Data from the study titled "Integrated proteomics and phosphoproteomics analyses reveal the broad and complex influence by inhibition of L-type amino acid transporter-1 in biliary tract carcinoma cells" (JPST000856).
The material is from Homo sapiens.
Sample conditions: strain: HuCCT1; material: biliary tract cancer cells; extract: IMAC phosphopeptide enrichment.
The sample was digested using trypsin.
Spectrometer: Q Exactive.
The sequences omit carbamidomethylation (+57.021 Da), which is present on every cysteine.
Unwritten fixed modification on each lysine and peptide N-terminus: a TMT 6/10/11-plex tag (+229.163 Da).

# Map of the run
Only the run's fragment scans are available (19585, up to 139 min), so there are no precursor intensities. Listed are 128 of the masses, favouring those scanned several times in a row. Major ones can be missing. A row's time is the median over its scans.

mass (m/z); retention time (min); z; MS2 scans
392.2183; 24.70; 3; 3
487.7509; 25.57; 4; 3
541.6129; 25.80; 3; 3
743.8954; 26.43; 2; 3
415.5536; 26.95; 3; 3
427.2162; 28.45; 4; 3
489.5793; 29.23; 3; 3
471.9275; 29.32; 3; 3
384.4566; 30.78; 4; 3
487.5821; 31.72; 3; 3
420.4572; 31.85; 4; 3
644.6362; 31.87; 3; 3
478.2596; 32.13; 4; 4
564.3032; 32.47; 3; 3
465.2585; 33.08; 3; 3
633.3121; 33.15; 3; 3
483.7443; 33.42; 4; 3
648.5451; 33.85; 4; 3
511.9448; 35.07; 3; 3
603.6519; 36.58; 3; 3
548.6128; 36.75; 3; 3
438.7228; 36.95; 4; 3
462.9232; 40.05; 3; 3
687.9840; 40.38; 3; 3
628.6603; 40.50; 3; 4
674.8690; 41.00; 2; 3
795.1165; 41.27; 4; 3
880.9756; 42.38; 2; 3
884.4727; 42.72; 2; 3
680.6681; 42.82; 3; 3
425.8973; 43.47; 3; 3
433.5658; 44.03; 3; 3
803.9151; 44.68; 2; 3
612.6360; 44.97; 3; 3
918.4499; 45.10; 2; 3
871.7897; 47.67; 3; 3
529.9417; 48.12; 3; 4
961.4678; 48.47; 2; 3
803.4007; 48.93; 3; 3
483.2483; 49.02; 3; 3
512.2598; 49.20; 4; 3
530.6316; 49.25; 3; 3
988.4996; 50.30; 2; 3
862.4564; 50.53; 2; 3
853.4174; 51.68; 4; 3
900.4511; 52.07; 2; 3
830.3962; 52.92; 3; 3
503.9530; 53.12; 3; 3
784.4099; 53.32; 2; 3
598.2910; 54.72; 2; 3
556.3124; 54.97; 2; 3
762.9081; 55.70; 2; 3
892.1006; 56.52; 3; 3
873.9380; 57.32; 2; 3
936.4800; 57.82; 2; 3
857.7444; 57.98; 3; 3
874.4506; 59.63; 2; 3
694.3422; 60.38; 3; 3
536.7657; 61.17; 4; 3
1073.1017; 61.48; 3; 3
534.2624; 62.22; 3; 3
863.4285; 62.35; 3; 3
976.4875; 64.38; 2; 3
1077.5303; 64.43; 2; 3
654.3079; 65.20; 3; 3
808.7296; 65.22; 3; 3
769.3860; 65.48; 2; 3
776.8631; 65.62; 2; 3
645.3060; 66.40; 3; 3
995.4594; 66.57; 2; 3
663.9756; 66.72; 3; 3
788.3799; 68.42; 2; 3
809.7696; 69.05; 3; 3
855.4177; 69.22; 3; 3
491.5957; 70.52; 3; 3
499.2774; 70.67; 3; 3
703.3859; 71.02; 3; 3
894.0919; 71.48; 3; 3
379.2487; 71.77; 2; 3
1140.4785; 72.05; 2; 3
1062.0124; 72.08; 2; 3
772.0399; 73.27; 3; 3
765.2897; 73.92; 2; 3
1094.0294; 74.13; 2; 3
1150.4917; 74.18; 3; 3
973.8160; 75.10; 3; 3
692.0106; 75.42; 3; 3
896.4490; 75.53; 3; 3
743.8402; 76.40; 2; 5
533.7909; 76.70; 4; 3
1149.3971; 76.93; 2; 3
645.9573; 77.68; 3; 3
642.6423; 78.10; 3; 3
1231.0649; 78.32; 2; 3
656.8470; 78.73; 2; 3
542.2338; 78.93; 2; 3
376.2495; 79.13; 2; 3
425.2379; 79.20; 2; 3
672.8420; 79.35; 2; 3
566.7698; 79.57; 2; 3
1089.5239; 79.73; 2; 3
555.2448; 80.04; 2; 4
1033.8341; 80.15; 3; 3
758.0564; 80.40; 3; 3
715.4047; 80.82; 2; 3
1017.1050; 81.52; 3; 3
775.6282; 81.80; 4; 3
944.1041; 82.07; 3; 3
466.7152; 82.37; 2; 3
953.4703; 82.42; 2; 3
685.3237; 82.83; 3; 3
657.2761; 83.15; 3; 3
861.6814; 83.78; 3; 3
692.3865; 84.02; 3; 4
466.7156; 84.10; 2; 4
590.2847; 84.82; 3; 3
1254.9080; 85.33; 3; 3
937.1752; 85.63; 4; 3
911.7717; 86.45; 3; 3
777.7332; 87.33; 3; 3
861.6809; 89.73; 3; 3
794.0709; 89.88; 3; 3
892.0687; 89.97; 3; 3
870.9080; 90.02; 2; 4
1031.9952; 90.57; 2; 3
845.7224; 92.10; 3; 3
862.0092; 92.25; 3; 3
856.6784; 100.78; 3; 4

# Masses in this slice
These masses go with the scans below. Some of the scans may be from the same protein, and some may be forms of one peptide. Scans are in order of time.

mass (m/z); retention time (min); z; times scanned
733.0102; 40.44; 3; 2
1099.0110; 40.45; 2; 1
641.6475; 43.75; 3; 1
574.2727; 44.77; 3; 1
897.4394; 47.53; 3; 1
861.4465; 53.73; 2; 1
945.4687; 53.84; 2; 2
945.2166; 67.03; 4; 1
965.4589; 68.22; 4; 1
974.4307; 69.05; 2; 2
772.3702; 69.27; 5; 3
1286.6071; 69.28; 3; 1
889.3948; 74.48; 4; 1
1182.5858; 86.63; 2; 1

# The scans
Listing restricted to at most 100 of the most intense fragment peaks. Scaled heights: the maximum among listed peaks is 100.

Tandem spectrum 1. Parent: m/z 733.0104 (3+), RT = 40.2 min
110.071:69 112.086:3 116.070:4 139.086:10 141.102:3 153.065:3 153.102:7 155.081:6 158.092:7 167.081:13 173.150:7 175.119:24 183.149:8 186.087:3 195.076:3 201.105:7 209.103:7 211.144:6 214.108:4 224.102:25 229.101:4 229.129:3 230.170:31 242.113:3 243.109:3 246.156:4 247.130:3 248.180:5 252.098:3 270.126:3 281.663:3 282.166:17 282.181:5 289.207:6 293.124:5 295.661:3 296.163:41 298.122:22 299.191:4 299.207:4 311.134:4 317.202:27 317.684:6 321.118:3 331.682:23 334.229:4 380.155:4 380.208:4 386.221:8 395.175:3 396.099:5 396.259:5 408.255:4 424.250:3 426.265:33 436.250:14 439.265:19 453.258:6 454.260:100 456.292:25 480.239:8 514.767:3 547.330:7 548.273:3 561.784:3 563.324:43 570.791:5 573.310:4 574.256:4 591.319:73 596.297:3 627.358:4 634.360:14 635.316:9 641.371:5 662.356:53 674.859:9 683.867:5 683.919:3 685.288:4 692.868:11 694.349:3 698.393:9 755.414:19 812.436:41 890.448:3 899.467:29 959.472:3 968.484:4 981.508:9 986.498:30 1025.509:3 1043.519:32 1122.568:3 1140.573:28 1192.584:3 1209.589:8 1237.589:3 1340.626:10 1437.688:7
What each peak is: b2 at 454.260, b3 at 591.319, imm. H at 110.071, b4 at 662.356, a3 at 563.324, b3^2 at 296.163, y9 at 812.436, a2 at 426.265, y12 at 1043.519, cleaved tag at 230.170, y11 at 986.498, y10 at 899.467, y13 at 1140.573, b1 at 317.202, int(PGS-18) at 224.102, y4 at 456.292, y1 at 175.119, b4^2 at 331.682, y8 at 755.414, y4-17 at 439.265, a4 at 634.360, b2-18 at 436.250, y15-98 at 1340.626, y7 at 698.393, int(PL-28) at 183.149, b7-98^2 at 480.239, y14-98 at 1209.589, y16-98 at 1437.688, y1-17 at 158.092, int(PM-28) at 201.105, int(HA) at 209.103, a1 at 289.207, int(PL) at 211.144, int(PG) at 155.081, int(PMS(+79.97)) at 396.099, int(PLA) at 282.181, y6 at 641.371, y13^2 at 570.791, int(PM) at 229.101, b5^2 at 380.208, y2 at 246.156, y11-18 at 968.484, b3-18 at 573.310, int(PGS) at 242.113, b6 at 890.448, int(GGQ) at 243.109, y13-18^2 at 561.784, int(GQ) at 186.087, y2-17 at 229.129, b7-98 at 959.472, y13-18 at 1122.568, imm. R-17 at 112.086, y12-18 at 1025.509
Call: SHHAPMS(+79.97)PGSSGGGGQPLAR
Match confidence: 99%

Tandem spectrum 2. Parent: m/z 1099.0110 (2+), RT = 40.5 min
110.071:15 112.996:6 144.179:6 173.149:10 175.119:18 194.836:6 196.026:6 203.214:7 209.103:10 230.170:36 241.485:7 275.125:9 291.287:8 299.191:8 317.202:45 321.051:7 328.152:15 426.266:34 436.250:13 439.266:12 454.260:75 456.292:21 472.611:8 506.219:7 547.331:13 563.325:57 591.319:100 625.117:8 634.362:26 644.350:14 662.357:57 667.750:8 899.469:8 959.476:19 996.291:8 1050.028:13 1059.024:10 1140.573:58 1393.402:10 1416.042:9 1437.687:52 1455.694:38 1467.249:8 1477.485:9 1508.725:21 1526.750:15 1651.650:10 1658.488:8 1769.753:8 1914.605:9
The same neutral mass as scan 1, in a different charge state and at about the same time. Recurring here: scan 1's b1, b2, b3, b4, y1, y4, y10 and y13.
What each peak is: b3 at 591.319, b2 at 454.260, y13 at 1140.573, a3 at 563.325, b4 at 662.357, y16-98 at 1437.687, b1 at 317.202, cleaved tag at 230.170, a2 at 426.266, a4 at 634.362, y17-98 at 1508.725, y4 at 456.292, b7-98 at 959.476, y1 at 175.119, imm. H at 110.071, b4-18 at 644.350, precursor-98^2 at 1050.028, b2-18 at 436.250, y4-17 at 439.266, int(HA) at 209.103, int(HH) at 275.125, y10 at 899.469
Call: SHHAPMS(+79.97)PGSSGGGGQPLAR
Match confidence: 90%

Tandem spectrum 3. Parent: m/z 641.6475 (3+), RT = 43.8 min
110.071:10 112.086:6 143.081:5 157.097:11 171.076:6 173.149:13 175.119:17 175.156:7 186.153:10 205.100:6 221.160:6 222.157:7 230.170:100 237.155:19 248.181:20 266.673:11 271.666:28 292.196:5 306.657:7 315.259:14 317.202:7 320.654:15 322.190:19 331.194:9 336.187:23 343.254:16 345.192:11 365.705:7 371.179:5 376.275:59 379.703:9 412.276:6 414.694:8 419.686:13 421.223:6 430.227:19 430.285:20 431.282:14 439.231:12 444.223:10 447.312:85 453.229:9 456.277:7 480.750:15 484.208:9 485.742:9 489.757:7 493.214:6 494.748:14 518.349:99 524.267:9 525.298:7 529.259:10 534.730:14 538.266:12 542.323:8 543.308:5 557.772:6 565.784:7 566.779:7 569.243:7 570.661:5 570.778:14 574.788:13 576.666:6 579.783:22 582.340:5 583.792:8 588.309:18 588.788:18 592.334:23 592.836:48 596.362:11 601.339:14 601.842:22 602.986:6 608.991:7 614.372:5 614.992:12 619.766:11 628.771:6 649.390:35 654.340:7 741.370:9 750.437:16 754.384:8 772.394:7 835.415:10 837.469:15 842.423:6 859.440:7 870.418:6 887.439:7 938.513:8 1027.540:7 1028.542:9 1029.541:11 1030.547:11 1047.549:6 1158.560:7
What each peak is: cleaved tag at 230.170, y3 at 518.349, y2 at 447.312, y1 at 376.275, y4 at 649.390, b3-98^2 at 271.666, b4-98^2 at 336.187, y2-17 at 430.285, b2^2 at 237.155, b9-98^2 at 588.788, y5 at 750.437, y6 at 837.469, b3^2 at 320.654, b7-18^2 at 534.730, b7-98^2 at 494.748, b5-18^2 at 419.686, b8-98^2 at 538.266, b6-98^2 at 444.223, b6-18^2 at 484.208, b5-98^2 at 379.703, y7 at 938.513, b3-98 at 542.323, b6-98 at 887.439, b1 at 317.202, precursor-98^3 at 608.991, b2-17 at 456.277, imm. R-17 at 112.086, b6^2 at 493.214, b9-18^2 at 628.771, int(AA) at 143.081
Call: SRS(+79.97)ESETSTMAAK
Match confidence: 98%

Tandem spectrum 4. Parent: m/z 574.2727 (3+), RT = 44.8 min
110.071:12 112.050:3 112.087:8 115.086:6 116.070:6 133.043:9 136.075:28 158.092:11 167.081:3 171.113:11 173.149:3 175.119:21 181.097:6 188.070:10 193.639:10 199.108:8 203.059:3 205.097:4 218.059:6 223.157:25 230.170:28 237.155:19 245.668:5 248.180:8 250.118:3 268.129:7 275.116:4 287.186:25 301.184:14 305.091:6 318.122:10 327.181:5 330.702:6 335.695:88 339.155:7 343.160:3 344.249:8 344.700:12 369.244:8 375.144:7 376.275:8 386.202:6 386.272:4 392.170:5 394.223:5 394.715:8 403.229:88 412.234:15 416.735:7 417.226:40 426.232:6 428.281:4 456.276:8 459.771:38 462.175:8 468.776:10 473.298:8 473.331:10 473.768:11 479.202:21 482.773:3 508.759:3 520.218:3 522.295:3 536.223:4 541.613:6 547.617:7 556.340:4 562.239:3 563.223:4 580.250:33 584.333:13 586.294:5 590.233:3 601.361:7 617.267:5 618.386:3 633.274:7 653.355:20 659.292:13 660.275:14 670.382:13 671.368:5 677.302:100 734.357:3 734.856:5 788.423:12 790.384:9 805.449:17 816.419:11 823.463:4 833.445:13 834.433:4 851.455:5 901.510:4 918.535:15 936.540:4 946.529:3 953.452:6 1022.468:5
What each peak is: y6 at 677.302, b4-98^2 at 335.695, b5-98^2 at 417.226, y5 at 580.250, cleaved tag at 230.170, imm. Y at 136.075, y4 at 479.202, y1 at 175.119, b2^2 at 237.155, y6-17 at 660.275, b3^2 at 301.184, b5-98 at 833.445, y6-18 at 659.292, b4-98 at 670.382, b3-17 at 584.333, b6-98^2 at 473.768, y1-17 at 158.092, int(PT-28) at 171.113, b1^2 at 193.639, y2-17 at 318.122, imm. C(cam) at 133.043, y7 at 790.384, y4-17 at 462.175, b2-17 at 456.276, b2 at 473.298, int(PT) at 199.108, imm. R-17 at 112.087, y3-17 at 375.144, y6^2 at 339.155, b3 at 601.361, int(PT-18) at 181.097, int(SGC) at 305.091, precursor-98^3 at 541.613, y8 at 953.452, int(GC) at 218.059, y3 at 392.170, y9-98 at 1022.468, y5-17 at 563.223, b1 at 386.272, int(PTSG) at 343.160, b7-98^2 at 522.295, b6-98 at 946.529, y5-18 at 562.239
Call: RSQS(+79.97)YIPTSGCR
Match confidence: 99%

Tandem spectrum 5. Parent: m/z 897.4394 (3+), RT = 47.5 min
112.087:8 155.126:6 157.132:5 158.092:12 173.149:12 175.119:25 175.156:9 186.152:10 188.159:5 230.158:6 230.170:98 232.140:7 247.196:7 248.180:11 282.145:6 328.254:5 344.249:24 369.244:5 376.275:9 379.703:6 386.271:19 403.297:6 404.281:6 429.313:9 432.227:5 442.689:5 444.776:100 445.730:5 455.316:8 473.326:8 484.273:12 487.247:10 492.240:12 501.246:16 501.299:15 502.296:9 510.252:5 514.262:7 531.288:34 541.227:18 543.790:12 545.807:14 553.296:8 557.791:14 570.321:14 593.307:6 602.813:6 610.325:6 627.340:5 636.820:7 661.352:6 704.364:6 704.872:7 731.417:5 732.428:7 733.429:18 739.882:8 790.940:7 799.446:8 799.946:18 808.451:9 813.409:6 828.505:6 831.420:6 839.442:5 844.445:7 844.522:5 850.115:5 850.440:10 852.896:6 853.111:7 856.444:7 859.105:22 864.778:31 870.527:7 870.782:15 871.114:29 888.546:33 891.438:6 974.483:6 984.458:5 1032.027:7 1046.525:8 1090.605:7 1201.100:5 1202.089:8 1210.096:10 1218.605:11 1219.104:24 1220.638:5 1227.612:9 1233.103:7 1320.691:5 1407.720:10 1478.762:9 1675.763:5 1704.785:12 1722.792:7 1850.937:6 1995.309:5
What each peak is: y6^2 at 444.776, cleaved tag at 230.170, y5 at 531.288, y6 at 888.546, precursor-98^3 at 864.778, y1 at 175.119, b1 at 386.271, b7-18^2 at 541.227, b7-98^2 at 501.246, b2 at 501.299, b3-98 at 570.321, y8^2 at 545.807, b8-98^2 at 557.791, b14-98 at 1704.785, y1-17 at 158.092, b2-17 at 484.273, y11 at 1407.720, y12 at 1478.762, y7^2 at 502.296, y18-98^2 at 1046.525, imm. R-17 at 112.087, y12^2 at 739.882, int(KP) at 455.316, y8 at 1090.605, b10-98^2 at 636.820, y5-17 at 514.262, y2 at 232.140, y6-18 at 870.527, b14-98^2 at 852.896, b9-98^2 at 593.307, y11^2 at 704.364, y9^2 at 610.325, precursor-18^3 at 891.438, y10 at 1320.691, b5^2 at 442.689
Call: RDS(+79.97)SESQLASTESDKPTTGR
Match confidence: 60%
Competing matches: RDSS(+79.97)ESQLASTESDKPTTGR (30%); RDSSES(+79.97)QLASTESDKPTTGR (5%)

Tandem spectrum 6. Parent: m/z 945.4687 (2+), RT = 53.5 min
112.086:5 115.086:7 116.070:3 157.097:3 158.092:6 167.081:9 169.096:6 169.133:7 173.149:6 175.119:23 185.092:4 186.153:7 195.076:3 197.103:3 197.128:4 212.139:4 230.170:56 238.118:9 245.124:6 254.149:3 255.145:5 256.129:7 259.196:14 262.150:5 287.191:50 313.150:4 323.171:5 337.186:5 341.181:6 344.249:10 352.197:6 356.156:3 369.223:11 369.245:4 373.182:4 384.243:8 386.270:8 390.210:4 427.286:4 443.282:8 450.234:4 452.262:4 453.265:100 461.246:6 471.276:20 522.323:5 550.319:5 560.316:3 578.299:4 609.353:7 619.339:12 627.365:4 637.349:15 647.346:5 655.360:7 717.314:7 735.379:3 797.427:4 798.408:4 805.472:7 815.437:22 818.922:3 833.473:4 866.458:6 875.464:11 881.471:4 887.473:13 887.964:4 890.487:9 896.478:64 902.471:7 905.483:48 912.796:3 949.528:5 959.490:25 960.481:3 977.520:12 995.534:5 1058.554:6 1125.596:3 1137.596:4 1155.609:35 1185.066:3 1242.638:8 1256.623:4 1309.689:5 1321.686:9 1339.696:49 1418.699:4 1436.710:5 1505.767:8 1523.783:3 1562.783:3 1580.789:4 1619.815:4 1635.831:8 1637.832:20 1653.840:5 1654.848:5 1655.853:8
What each peak is: b3-98 at 453.265, precursor-98^2 at 896.478, cleaved tag at 230.170, b1 at 287.191, y14 at 1339.696, y12 at 1155.609, y10 at 959.490, y1 at 175.119, y8 at 815.437, b5-98 at 637.349, a1 at 259.196, b9-98 at 977.520, int(SPA-18) at 238.118, int(PS-18) at 167.081, b8-98 at 890.487, y14-18 at 1321.686, b2 at 384.243, y16-98 at 1505.767, y13 at 1242.638, y9 at 902.471, int(SPA) at 256.129, int(PV-28) at 169.133, b5-18 at 717.314, y4 at 461.246, int(SPVG) at 341.181, y1-17 at 158.092, y11 at 1058.554, y2-17 at 245.124, int(PA) at 169.096, b4-98 at 550.319, y6 at 647.346, y2 at 262.150, imm. R-17 at 112.086, y12-18 at 1137.596, int(PV) at 197.128, b7-98 at 833.473, y8-18 at 797.427, int(GSPA) at 313.150, int(PS) at 185.092, y3 at 390.210, y3-17 at 373.182, y8-17 at 798.408, int(PVG) at 254.149, int(VG) at 157.097, y5 at 560.316
Call: GPS(+79.97)PSPVGSPASVAQSR
Match confidence: 98%

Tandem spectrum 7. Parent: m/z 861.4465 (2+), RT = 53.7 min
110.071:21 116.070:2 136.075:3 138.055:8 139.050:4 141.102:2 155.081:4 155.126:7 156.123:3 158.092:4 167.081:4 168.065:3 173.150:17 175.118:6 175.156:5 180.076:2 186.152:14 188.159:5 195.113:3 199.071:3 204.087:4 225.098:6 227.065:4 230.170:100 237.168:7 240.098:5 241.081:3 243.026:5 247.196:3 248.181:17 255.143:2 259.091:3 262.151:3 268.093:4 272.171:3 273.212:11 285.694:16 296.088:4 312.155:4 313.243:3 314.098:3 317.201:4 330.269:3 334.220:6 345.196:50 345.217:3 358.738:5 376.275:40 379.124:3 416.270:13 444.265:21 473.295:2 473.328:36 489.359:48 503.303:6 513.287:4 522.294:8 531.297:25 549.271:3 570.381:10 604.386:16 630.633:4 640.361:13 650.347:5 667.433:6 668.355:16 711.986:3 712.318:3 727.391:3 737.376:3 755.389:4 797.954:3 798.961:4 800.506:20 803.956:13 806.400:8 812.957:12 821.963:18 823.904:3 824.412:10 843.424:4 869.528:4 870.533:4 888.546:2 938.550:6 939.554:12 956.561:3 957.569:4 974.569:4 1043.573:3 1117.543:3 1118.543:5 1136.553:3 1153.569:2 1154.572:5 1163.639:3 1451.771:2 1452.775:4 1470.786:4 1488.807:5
What each peak is: cleaved tag at 230.170, b1 at 345.196, y2 at 489.359, y1 at 376.275, b3 at 531.297, b2 at 444.265, imm. H at 110.071, y5 at 800.506, b4 at 668.355, y3 at 604.386, a2 at 416.270, y10-98^2 at 640.361, b6-98 at 824.412, a3 at 503.303, b4-18 at 650.347, y6-98+i at 870.533, y6-98 at 869.528, a1 at 317.201, b5 at 755.389, int(PVD) at 312.155, b3-18 at 513.287, y7-98 at 956.561, a5 at 727.391, b5-18 at 737.376
Call: DVSHSS(+79.97)PVDLK
Match confidence: 99%

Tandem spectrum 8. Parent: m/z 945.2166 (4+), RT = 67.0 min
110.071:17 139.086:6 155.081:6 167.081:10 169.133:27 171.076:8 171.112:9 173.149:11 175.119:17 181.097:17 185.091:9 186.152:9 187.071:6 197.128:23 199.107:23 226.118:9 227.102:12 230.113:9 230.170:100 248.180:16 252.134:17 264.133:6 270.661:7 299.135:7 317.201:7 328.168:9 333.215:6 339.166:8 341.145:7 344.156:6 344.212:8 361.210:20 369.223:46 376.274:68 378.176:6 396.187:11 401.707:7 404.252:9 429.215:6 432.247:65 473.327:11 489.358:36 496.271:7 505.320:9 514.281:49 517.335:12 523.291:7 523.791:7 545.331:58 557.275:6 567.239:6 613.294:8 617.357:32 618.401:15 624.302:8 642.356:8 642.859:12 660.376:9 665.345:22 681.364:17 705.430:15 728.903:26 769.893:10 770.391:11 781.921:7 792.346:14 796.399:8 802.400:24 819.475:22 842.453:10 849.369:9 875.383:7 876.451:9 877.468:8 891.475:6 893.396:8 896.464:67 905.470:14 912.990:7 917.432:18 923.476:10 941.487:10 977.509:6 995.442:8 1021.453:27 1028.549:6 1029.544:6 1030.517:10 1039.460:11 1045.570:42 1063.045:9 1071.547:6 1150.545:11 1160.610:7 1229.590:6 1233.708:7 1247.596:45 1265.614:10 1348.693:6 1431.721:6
What each peak is: cleaved tag at 230.170, y1 at 376.274, b7^2 at 617.357, b10-98^2 at 728.903, y4 at 802.400, y3 at 665.345, y5 at 917.432, imm. H at 110.071, y11^2+i at 770.391, y11^2 at 769.893, y6 at 1030.517, y2 at 505.320, b4 at 660.376, b6 at 876.451, b13-98^2 at 877.468, b1 at 317.201, y4^2 at 401.707, b14-98^2 at 912.990, b7 at 1233.708, b15-98^2 at 977.509, b17-98^2 at 1071.547
Call: STLESEKPGS(+79.97)PEAAETSPPSNIIDHCEK
Match confidence: 99%

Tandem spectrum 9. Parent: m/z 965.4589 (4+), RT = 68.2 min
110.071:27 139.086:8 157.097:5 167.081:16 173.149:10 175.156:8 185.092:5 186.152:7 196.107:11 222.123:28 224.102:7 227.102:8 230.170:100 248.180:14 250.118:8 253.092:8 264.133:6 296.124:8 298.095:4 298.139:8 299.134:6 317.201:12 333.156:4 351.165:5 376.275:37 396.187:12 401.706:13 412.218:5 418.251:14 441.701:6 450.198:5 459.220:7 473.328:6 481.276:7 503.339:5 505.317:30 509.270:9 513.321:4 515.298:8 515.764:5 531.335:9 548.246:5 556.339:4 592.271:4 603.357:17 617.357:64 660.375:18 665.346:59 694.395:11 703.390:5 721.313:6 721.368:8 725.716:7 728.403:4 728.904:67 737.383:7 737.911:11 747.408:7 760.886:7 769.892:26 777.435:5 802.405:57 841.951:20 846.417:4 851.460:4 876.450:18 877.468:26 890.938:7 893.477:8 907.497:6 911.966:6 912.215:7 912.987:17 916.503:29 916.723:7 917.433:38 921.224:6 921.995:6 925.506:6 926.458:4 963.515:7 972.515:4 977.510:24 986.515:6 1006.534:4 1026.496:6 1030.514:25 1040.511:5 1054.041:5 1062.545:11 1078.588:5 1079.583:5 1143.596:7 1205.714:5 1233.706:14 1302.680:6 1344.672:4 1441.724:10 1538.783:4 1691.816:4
What each peak is: cleaved tag at 230.170, b10-98^2 at 728.904, b7^2 at 617.357, y3 at 665.346, y4 at 802.405, y5 at 917.433, y1 at 376.275, y2 at 505.317, imm. H at 110.071, y11^2 at 769.892, b13-98^2 at 877.468, y6 at 1030.514, b15-98^2 at 977.510, b12-98^2 at 841.951, b4 at 660.375, b6 at 876.450, b14-98^2 at 912.987, int(PS-18) at 167.081, b7 at 1233.706, b2 at 418.251, y4^2 at 401.706, int(PPSN) at 396.187, b1 at 317.201, b9^2 at 694.395, y10 at 1441.724, int(PPSNI) at 509.270, b3 at 531.335, int(DH) at 253.092, y10^2 at 721.368, int(PE) at 227.102, int(PEA) at 298.139, b5 at 747.408, b12^2 at 890.938, y5^2 at 459.220, y7 at 1143.596, y11-18^2 at 760.886, b15^2 at 1026.496, int(PSN) at 299.134, int(PS-28) at 157.097, int(PSNI) at 412.218, y6^2 at 515.764, a3 at 503.339, int(PS) at 185.092, a7 at 1205.714, b11-98^2 at 777.435, y9 at 1344.672, int(HC) at 298.095, b13^2 at 926.458, b3-18 at 513.321, y11 at 1538.783
Call: STLESEKPGS(+79.97)PEAAETS(+79.97)PPSNIIDHCEK at M+1
Match confidence: 90%
Competing matches: STLESEKPGS(+79.97)PEAAET(+79.97)SPPSNIIDHCEK at M+1 (10%)

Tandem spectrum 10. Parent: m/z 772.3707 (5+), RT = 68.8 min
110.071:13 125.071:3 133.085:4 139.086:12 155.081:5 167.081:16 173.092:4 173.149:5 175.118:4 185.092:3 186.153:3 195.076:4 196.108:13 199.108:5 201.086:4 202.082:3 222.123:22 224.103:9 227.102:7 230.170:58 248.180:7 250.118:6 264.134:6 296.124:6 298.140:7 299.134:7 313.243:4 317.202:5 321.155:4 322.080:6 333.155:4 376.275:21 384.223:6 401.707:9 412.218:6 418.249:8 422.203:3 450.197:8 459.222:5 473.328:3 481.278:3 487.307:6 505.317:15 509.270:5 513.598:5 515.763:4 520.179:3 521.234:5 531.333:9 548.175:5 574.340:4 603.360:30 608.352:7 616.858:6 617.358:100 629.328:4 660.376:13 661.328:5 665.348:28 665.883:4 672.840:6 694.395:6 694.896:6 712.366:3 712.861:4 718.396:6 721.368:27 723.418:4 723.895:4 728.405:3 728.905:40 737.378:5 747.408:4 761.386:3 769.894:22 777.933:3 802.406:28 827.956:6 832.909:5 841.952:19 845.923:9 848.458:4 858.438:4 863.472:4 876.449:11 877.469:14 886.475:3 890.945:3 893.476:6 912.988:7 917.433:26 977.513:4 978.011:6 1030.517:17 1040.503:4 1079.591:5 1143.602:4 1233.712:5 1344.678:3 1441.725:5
Compared with scan 8, this peptide measures about 79.98 Da heavier. Shared peaks include scan 8's y1, y2, y3, y4, y4^2, y5, y6 and y11^2.
What each peak is: b7^2 at 617.358, cleaved tag at 230.170, b10-98^2 at 728.905, y4 at 802.406, y3 at 665.348, y10^2 at 721.368, y5 at 917.433, y11^2 at 769.894, y1 at 376.275, b12-98^2 at 841.952, y6 at 1030.517, int(PS-18) at 167.081, y2 at 505.317, b13-98^2 at 877.469, imm. H at 110.071, b4 at 660.376, b6 at 876.449, y4^2 at 401.707, b3 at 531.333, b2 at 418.249, int(PE) at 227.102, int(PSN) at 299.134, b7-18^2 at 608.352, b14-98^2 at 912.988, int(PEA) at 298.140, int(PGS(+79.97)) at 322.080, y9^2 at 672.840, int(PSNI) at 412.218, b15-98^2+i at 978.011, b9^2+i at 694.896, y2-18 at 487.307, b9^2 at 694.395, y10 at 1441.725, y5^2 at 459.222, b1 at 317.202, int(PGS(+79.97)PE) at 548.175, int(PPSNI) at 509.270, y11^3 at 513.598, b7 at 1233.712, int(PE-28) at 199.108, int(PG) at 155.081, y7 at 1143.602, b5 at 747.408, a6 at 848.458, y6^2 at 515.763, int(EA-28) at 173.092, y8^2 at 629.328, int(SEK) at 574.340, int(EA) at 201.086, b8^2 at 665.883, b6-18 at 858.438, y10-17^2 at 712.861, b15-98^2 at 977.513, int(PS) at 185.092, y10-18^2 at 712.366, b12^2 at 890.945, y11-17^2 at 761.386, y9 at 1344.678, int(SN) at 202.082
Call: STLESEKPGS(+79.97)PEAAETS(+79.97)PPSNIIDHCEK
Match confidence: 80%
Competing matches: STLESEKPGS(+79.97)PEAAET(+79.97)SPPSNIIDHCEK (15%)

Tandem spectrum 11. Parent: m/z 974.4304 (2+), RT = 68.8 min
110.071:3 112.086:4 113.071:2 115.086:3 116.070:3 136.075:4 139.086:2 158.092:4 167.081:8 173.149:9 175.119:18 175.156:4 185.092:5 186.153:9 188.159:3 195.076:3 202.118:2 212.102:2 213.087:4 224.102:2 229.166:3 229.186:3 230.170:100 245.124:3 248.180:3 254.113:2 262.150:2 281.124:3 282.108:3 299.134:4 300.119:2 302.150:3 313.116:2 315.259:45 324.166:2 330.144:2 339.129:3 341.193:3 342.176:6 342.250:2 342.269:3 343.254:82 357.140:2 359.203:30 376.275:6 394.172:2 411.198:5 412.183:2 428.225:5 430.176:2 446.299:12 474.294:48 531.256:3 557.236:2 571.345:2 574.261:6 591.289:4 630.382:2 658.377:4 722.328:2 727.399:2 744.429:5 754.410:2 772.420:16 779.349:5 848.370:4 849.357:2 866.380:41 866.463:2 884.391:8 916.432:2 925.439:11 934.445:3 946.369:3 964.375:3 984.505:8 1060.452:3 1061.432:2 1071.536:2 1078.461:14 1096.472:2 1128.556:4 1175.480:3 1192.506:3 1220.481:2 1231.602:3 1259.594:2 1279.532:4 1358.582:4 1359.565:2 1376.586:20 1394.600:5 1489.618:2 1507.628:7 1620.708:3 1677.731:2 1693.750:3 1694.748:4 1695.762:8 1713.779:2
What each peak is: cleaved tag at 230.170, b1 at 343.254, b2 at 474.294, a1 at 315.259, y8-98 at 866.380, y3 at 359.203, y13-98 at 1376.586, y1 at 175.119, b5 at 772.420, y10-98 at 1078.461, a2 at 446.299, precursor-98^2 at 925.439, int(PS-18) at 167.081, b7 at 984.505, y14-98 at 1507.628, y3-17 at 342.176, int(PS) at 185.092, a5 at 744.429, y7-98 at 779.349, y4-98 at 428.225, b4 at 658.377, y1-17 at 158.092, int(PSN) at 299.134, imm. Y at 136.075, imm. R-17 at 112.086, b9 at 1128.556, int(PD) at 213.087, y12-98 at 1279.532, y5-98 at 591.289, int(PDS-18) at 282.108, int(PSN-18) at 281.124, y3-18 at 341.193, a10 at 1231.602, y2-17 at 245.124, y11-98 at 1192.506, b10 at 1259.594, int(PDS) at 300.119, y2 at 262.150, y6-98 at 722.328, int(NP) at 212.102, int(MPSN) at 430.176, a4 at 630.382, b5-18 at 754.410, int(PDSG) at 357.140, b8 at 1071.536, b3 at 571.345
Call: LMPSNPDSGMYS(+79.97)PSR
Match confidence: 99%

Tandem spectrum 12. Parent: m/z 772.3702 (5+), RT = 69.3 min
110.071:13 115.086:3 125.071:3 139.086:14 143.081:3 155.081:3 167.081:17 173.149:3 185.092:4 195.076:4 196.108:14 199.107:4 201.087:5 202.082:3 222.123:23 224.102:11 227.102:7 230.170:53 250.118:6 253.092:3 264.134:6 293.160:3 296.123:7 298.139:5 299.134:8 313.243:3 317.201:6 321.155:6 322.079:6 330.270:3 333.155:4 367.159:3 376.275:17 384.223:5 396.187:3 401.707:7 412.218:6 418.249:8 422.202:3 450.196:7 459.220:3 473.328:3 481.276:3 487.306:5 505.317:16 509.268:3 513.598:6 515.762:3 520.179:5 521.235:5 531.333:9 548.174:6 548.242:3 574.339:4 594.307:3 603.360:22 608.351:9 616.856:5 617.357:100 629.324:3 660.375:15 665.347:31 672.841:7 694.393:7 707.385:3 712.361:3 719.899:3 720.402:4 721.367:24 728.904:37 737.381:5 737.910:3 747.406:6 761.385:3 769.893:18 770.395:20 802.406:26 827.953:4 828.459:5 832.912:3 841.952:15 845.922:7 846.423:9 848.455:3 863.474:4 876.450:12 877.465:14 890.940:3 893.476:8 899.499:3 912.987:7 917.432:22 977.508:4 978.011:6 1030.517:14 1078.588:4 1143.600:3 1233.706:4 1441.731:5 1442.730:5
Compared with scan 8, this peptide measures about 79.98 Da heavier. Recurring here: that scan's y1, y2, y3, y4, y4^2, y5, y6 and y11^2.
What each peak is: b7^2 at 617.357, cleaved tag at 230.170, b10-98^2 at 728.904, y3 at 665.347, y4 at 802.406, y10^2 at 721.367, y5 at 917.432, y11^2+i at 770.395, y11^2 at 769.893, y1 at 376.275, int(PS-18) at 167.081, y2 at 505.317, b12-98^2 at 841.952, b4 at 660.375, y6 at 1030.517, b13-98^2 at 877.465, imm. H at 110.071, b6 at 876.450, b3 at 531.333, b7-18^2 at 608.351, b2 at 418.249, int(PSN) at 299.134, y4^2 at 401.707, int(PE) at 227.102, y9^2 at 672.841, b14-98^2 at 912.987, b9^2 at 694.393, int(PGS(+79.97)) at 322.079, int(PGS(+79.97)PE) at 548.174, int(PSNI) at 412.218, b5 at 747.406, b1 at 317.201, y11^3 at 513.598, b15-98^2+i at 978.011, y10+i at 1442.730, int(PEA) at 298.139, y10 at 1441.731, int(EA) at 201.087, y2-18 at 487.306, b15-98^2 at 977.508, b7 at 1233.706, int(PE-28) at 199.107, int(SEK) at 574.339, int(PS) at 185.092, y6^2 at 515.762, int(PPSNI) at 509.268, int(AA-28) at 115.086, y10-18^2 at 712.361, y8^2 at 629.324, int(PPSN) at 396.187, int(DH) at 253.092, int(SN) at 202.082, a6 at 848.455, y7 at 1143.600, int(AA) at 143.081, b12^2 at 890.940, y11-17^2 at 761.385, int(PG) at 155.081, y5^2 at 459.220
Call: STLESEKPGS(+79.97)PEAAETS(+79.97)PPSNIIDHCEK
Match confidence: 80%
Competing matches: STLESEKPGS(+79.97)PEAAET(+79.97)SPPSNIIDHCEK (15%)

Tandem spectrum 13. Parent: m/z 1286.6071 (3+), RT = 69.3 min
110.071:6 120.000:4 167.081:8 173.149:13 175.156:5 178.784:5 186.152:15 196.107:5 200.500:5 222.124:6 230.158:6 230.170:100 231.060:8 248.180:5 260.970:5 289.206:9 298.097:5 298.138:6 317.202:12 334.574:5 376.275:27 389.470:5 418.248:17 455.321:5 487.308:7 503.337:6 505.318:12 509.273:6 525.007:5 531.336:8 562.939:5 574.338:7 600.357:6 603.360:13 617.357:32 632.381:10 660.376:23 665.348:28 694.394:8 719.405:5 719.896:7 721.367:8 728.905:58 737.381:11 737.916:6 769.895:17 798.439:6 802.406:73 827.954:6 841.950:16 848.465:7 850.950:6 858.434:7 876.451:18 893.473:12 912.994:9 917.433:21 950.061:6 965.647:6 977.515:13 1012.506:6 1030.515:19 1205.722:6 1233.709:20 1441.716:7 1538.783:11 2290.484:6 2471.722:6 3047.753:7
Compared with scan 8, the neutral mass is about 79.96 Da heavier. Recurring here: scan 8's b7^2, y1, y2, y3, y4, y5, y6 and y11^2.
What each peak is: cleaved tag at 230.170, y4 at 802.406, b10-98^2 at 728.905, b7^2 at 617.357, y3 at 665.348, y1 at 376.275, b4 at 660.376, y5 at 917.433, b7 at 1233.709, y6 at 1030.515, b6 at 876.451, y11^2 at 769.895, b2 at 418.248, b12-98^2 at 841.950, b15-98^2 at 977.515, y2 at 505.318, b1 at 317.202, y11 at 1538.783, a4 at 632.381, b14-98^2 at 912.994, a1 at 289.206, b9^2 at 694.394, b3 at 531.336, y10^2 at 721.367, int(SEK) at 574.338, y2-18 at 487.308, b6-18 at 858.434, y10 at 1441.716, int(PPSNI) at 509.273, imm. H at 110.071, a3 at 503.337, y6-18 at 1012.506, int(PEA) at 298.138, int(HC) at 298.097
Call: STLESEKPGS(+79.97)PEAAETS(+79.97)PPSNIIDHCEK
Match confidence: 90%
Competing matches: STLESEKPGS(+79.97)PEAAET(+79.97)SPPSNIIDHCEK (5%)

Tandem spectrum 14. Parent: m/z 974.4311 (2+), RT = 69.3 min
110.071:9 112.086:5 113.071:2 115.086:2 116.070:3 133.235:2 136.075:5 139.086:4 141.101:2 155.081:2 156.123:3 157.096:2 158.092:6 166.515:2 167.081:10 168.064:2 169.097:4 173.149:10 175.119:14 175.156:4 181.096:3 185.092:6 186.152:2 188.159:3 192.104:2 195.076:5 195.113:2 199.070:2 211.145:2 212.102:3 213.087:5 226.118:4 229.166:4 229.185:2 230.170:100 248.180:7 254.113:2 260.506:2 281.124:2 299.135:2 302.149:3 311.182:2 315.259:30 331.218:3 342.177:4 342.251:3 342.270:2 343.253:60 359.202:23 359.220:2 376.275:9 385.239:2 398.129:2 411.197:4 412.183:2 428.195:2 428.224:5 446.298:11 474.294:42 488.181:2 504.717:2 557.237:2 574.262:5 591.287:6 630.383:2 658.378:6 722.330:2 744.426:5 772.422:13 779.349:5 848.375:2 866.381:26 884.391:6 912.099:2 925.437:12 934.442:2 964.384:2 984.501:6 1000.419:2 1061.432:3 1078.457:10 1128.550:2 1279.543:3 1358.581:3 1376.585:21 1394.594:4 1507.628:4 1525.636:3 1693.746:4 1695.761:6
The same precursor as scan 11. The peaks in common include scan 11's b1, b2, b4, b5, b7, b9, y1 and y3.
What each peak is: cleaved tag at 230.170, b1 at 343.253, b2 at 474.294, a1 at 315.259, y8-98 at 866.381, y3 at 359.202, y13-98 at 1376.585, y1 at 175.119, b5 at 772.422, precursor-98^2 at 925.437, a2 at 446.298, y10-98 at 1078.457, int(PS-18) at 167.081, b4 at 658.378, y5-98 at 591.287, y1-17 at 158.092, int(PS) at 185.092, b7 at 984.501, imm. Y at 136.075, y7-98 at 779.349, a5 at 744.426, int(PD) at 213.087, y4-98 at 428.224, imm. R-17 at 112.086, y14-98 at 1507.628, y3-17 at 342.177, y12-98 at 1279.543, int(NP) at 212.102, a4 at 630.383, int(PS-28) at 157.096, b9 at 1128.550, int(PSN) at 299.135, int(PDSGM) at 488.181, int(PSN-18) at 281.124, y6-98 at 722.330
Call: LMPSNPDSGMYS(+79.97)PSR
Match confidence: 99%

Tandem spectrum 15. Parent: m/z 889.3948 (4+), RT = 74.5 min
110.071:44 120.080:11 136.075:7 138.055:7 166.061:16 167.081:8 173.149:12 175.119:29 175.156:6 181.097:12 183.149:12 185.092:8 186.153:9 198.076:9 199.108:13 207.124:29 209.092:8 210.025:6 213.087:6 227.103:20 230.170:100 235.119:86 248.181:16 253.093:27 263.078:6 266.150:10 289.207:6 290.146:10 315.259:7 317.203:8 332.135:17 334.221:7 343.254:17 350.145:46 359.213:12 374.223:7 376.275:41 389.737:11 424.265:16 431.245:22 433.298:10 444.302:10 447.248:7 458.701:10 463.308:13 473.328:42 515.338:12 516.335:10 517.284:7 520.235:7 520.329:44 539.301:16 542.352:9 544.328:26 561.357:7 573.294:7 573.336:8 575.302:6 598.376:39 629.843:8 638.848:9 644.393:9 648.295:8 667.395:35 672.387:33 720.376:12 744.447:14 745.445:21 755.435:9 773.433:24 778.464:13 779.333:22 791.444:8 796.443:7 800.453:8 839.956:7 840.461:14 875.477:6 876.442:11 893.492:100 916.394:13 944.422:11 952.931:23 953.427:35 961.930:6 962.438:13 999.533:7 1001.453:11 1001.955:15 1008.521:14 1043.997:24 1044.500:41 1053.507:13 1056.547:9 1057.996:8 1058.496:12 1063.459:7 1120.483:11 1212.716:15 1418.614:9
What each peak is: none
Call: none found

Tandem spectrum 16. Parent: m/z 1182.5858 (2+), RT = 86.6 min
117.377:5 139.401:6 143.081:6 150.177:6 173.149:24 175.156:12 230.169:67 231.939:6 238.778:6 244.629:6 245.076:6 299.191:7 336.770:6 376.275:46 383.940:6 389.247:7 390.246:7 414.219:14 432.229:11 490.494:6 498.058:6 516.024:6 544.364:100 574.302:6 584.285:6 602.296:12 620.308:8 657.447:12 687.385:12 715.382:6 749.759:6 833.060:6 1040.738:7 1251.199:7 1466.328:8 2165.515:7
What each peak is: y3 at 544.364, cleaved tag at 230.169, y1 at 376.275, b2-18 at 414.219, b4-18 at 602.296, y4 at 657.447, b2 at 432.229, b4 at 620.308, b5-18 at 715.382, int(DE) at 245.076
Call: SDSTLFS(+79.97)TVDTDEIPAK
Match confidence: 35%
Competing matches: SDSTLFSTVDT(+79.97)DEIPAK (25%); SDSTLFST(+79.97)VDTDEIPAK (15%); SDST(+79.97)LFSTVDTDEIPAK (5%)

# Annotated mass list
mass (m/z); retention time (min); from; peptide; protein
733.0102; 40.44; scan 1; SHHAPMS(+79.97)PGSSGGGGQPLAR; ARID1A
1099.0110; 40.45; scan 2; SHHAPMS(+79.97)PGSSGGGGQPLAR; ARID1A
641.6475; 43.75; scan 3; SRS(+79.97)ESETSTMAAK; ARK2N
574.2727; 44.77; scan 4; RSQS(+79.97)YIPTSGCR; PLEKHA2
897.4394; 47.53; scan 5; RDS(+79.97)SESQLASTESDKPTTGR (site uncertain); ARK2N
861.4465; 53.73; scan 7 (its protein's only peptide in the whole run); DVSHSS(+79.97)PVDLK; LCOR (rests on one peptide)
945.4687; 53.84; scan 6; GPS(+79.97)PSPVGSPASVAQSR; ARID1A
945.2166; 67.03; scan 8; STLESEKPGS(+79.97)PEAAETSPPSNIIDHCEK; RSF1
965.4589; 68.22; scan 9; STLESEKPGS(+79.97)PEAAETS(+79.97)PPSNIIDHCEK at M+1 (site uncertain); RSF1
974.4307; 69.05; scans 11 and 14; LMPSNPDSGMYS(+79.97)PSR; ARID1A
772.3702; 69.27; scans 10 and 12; STLESEKPGS(+79.97)PEAAETS(+79.97)PPSNIIDHCEK (site uncertain); RSF1
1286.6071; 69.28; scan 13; STLESEKPGS(+79.97)PEAAETS(+79.97)PPSNIIDHCEK (site uncertain); RSF1
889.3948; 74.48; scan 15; unknown; -
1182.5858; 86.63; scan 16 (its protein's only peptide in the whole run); SDSTLFS(+79.97)TVDTDEIPAK (only a guess); SENP2, if the peptide is right (rests on one peptide)

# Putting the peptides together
- Scans 1, 2, 6, 11 and 14: 3 peptides of AT-rich interactive domain-containing protein 1A (ARID1A, O14497). These scans cover residues 357-376, 694-710 and 1309-1323 of its 2285 residues.
- Scans 3 and 5: 2 peptides of Protein ARK2N (ARK2N, Q96B23). These scans cover residues 64-83 and 143-155 of its 404 residues.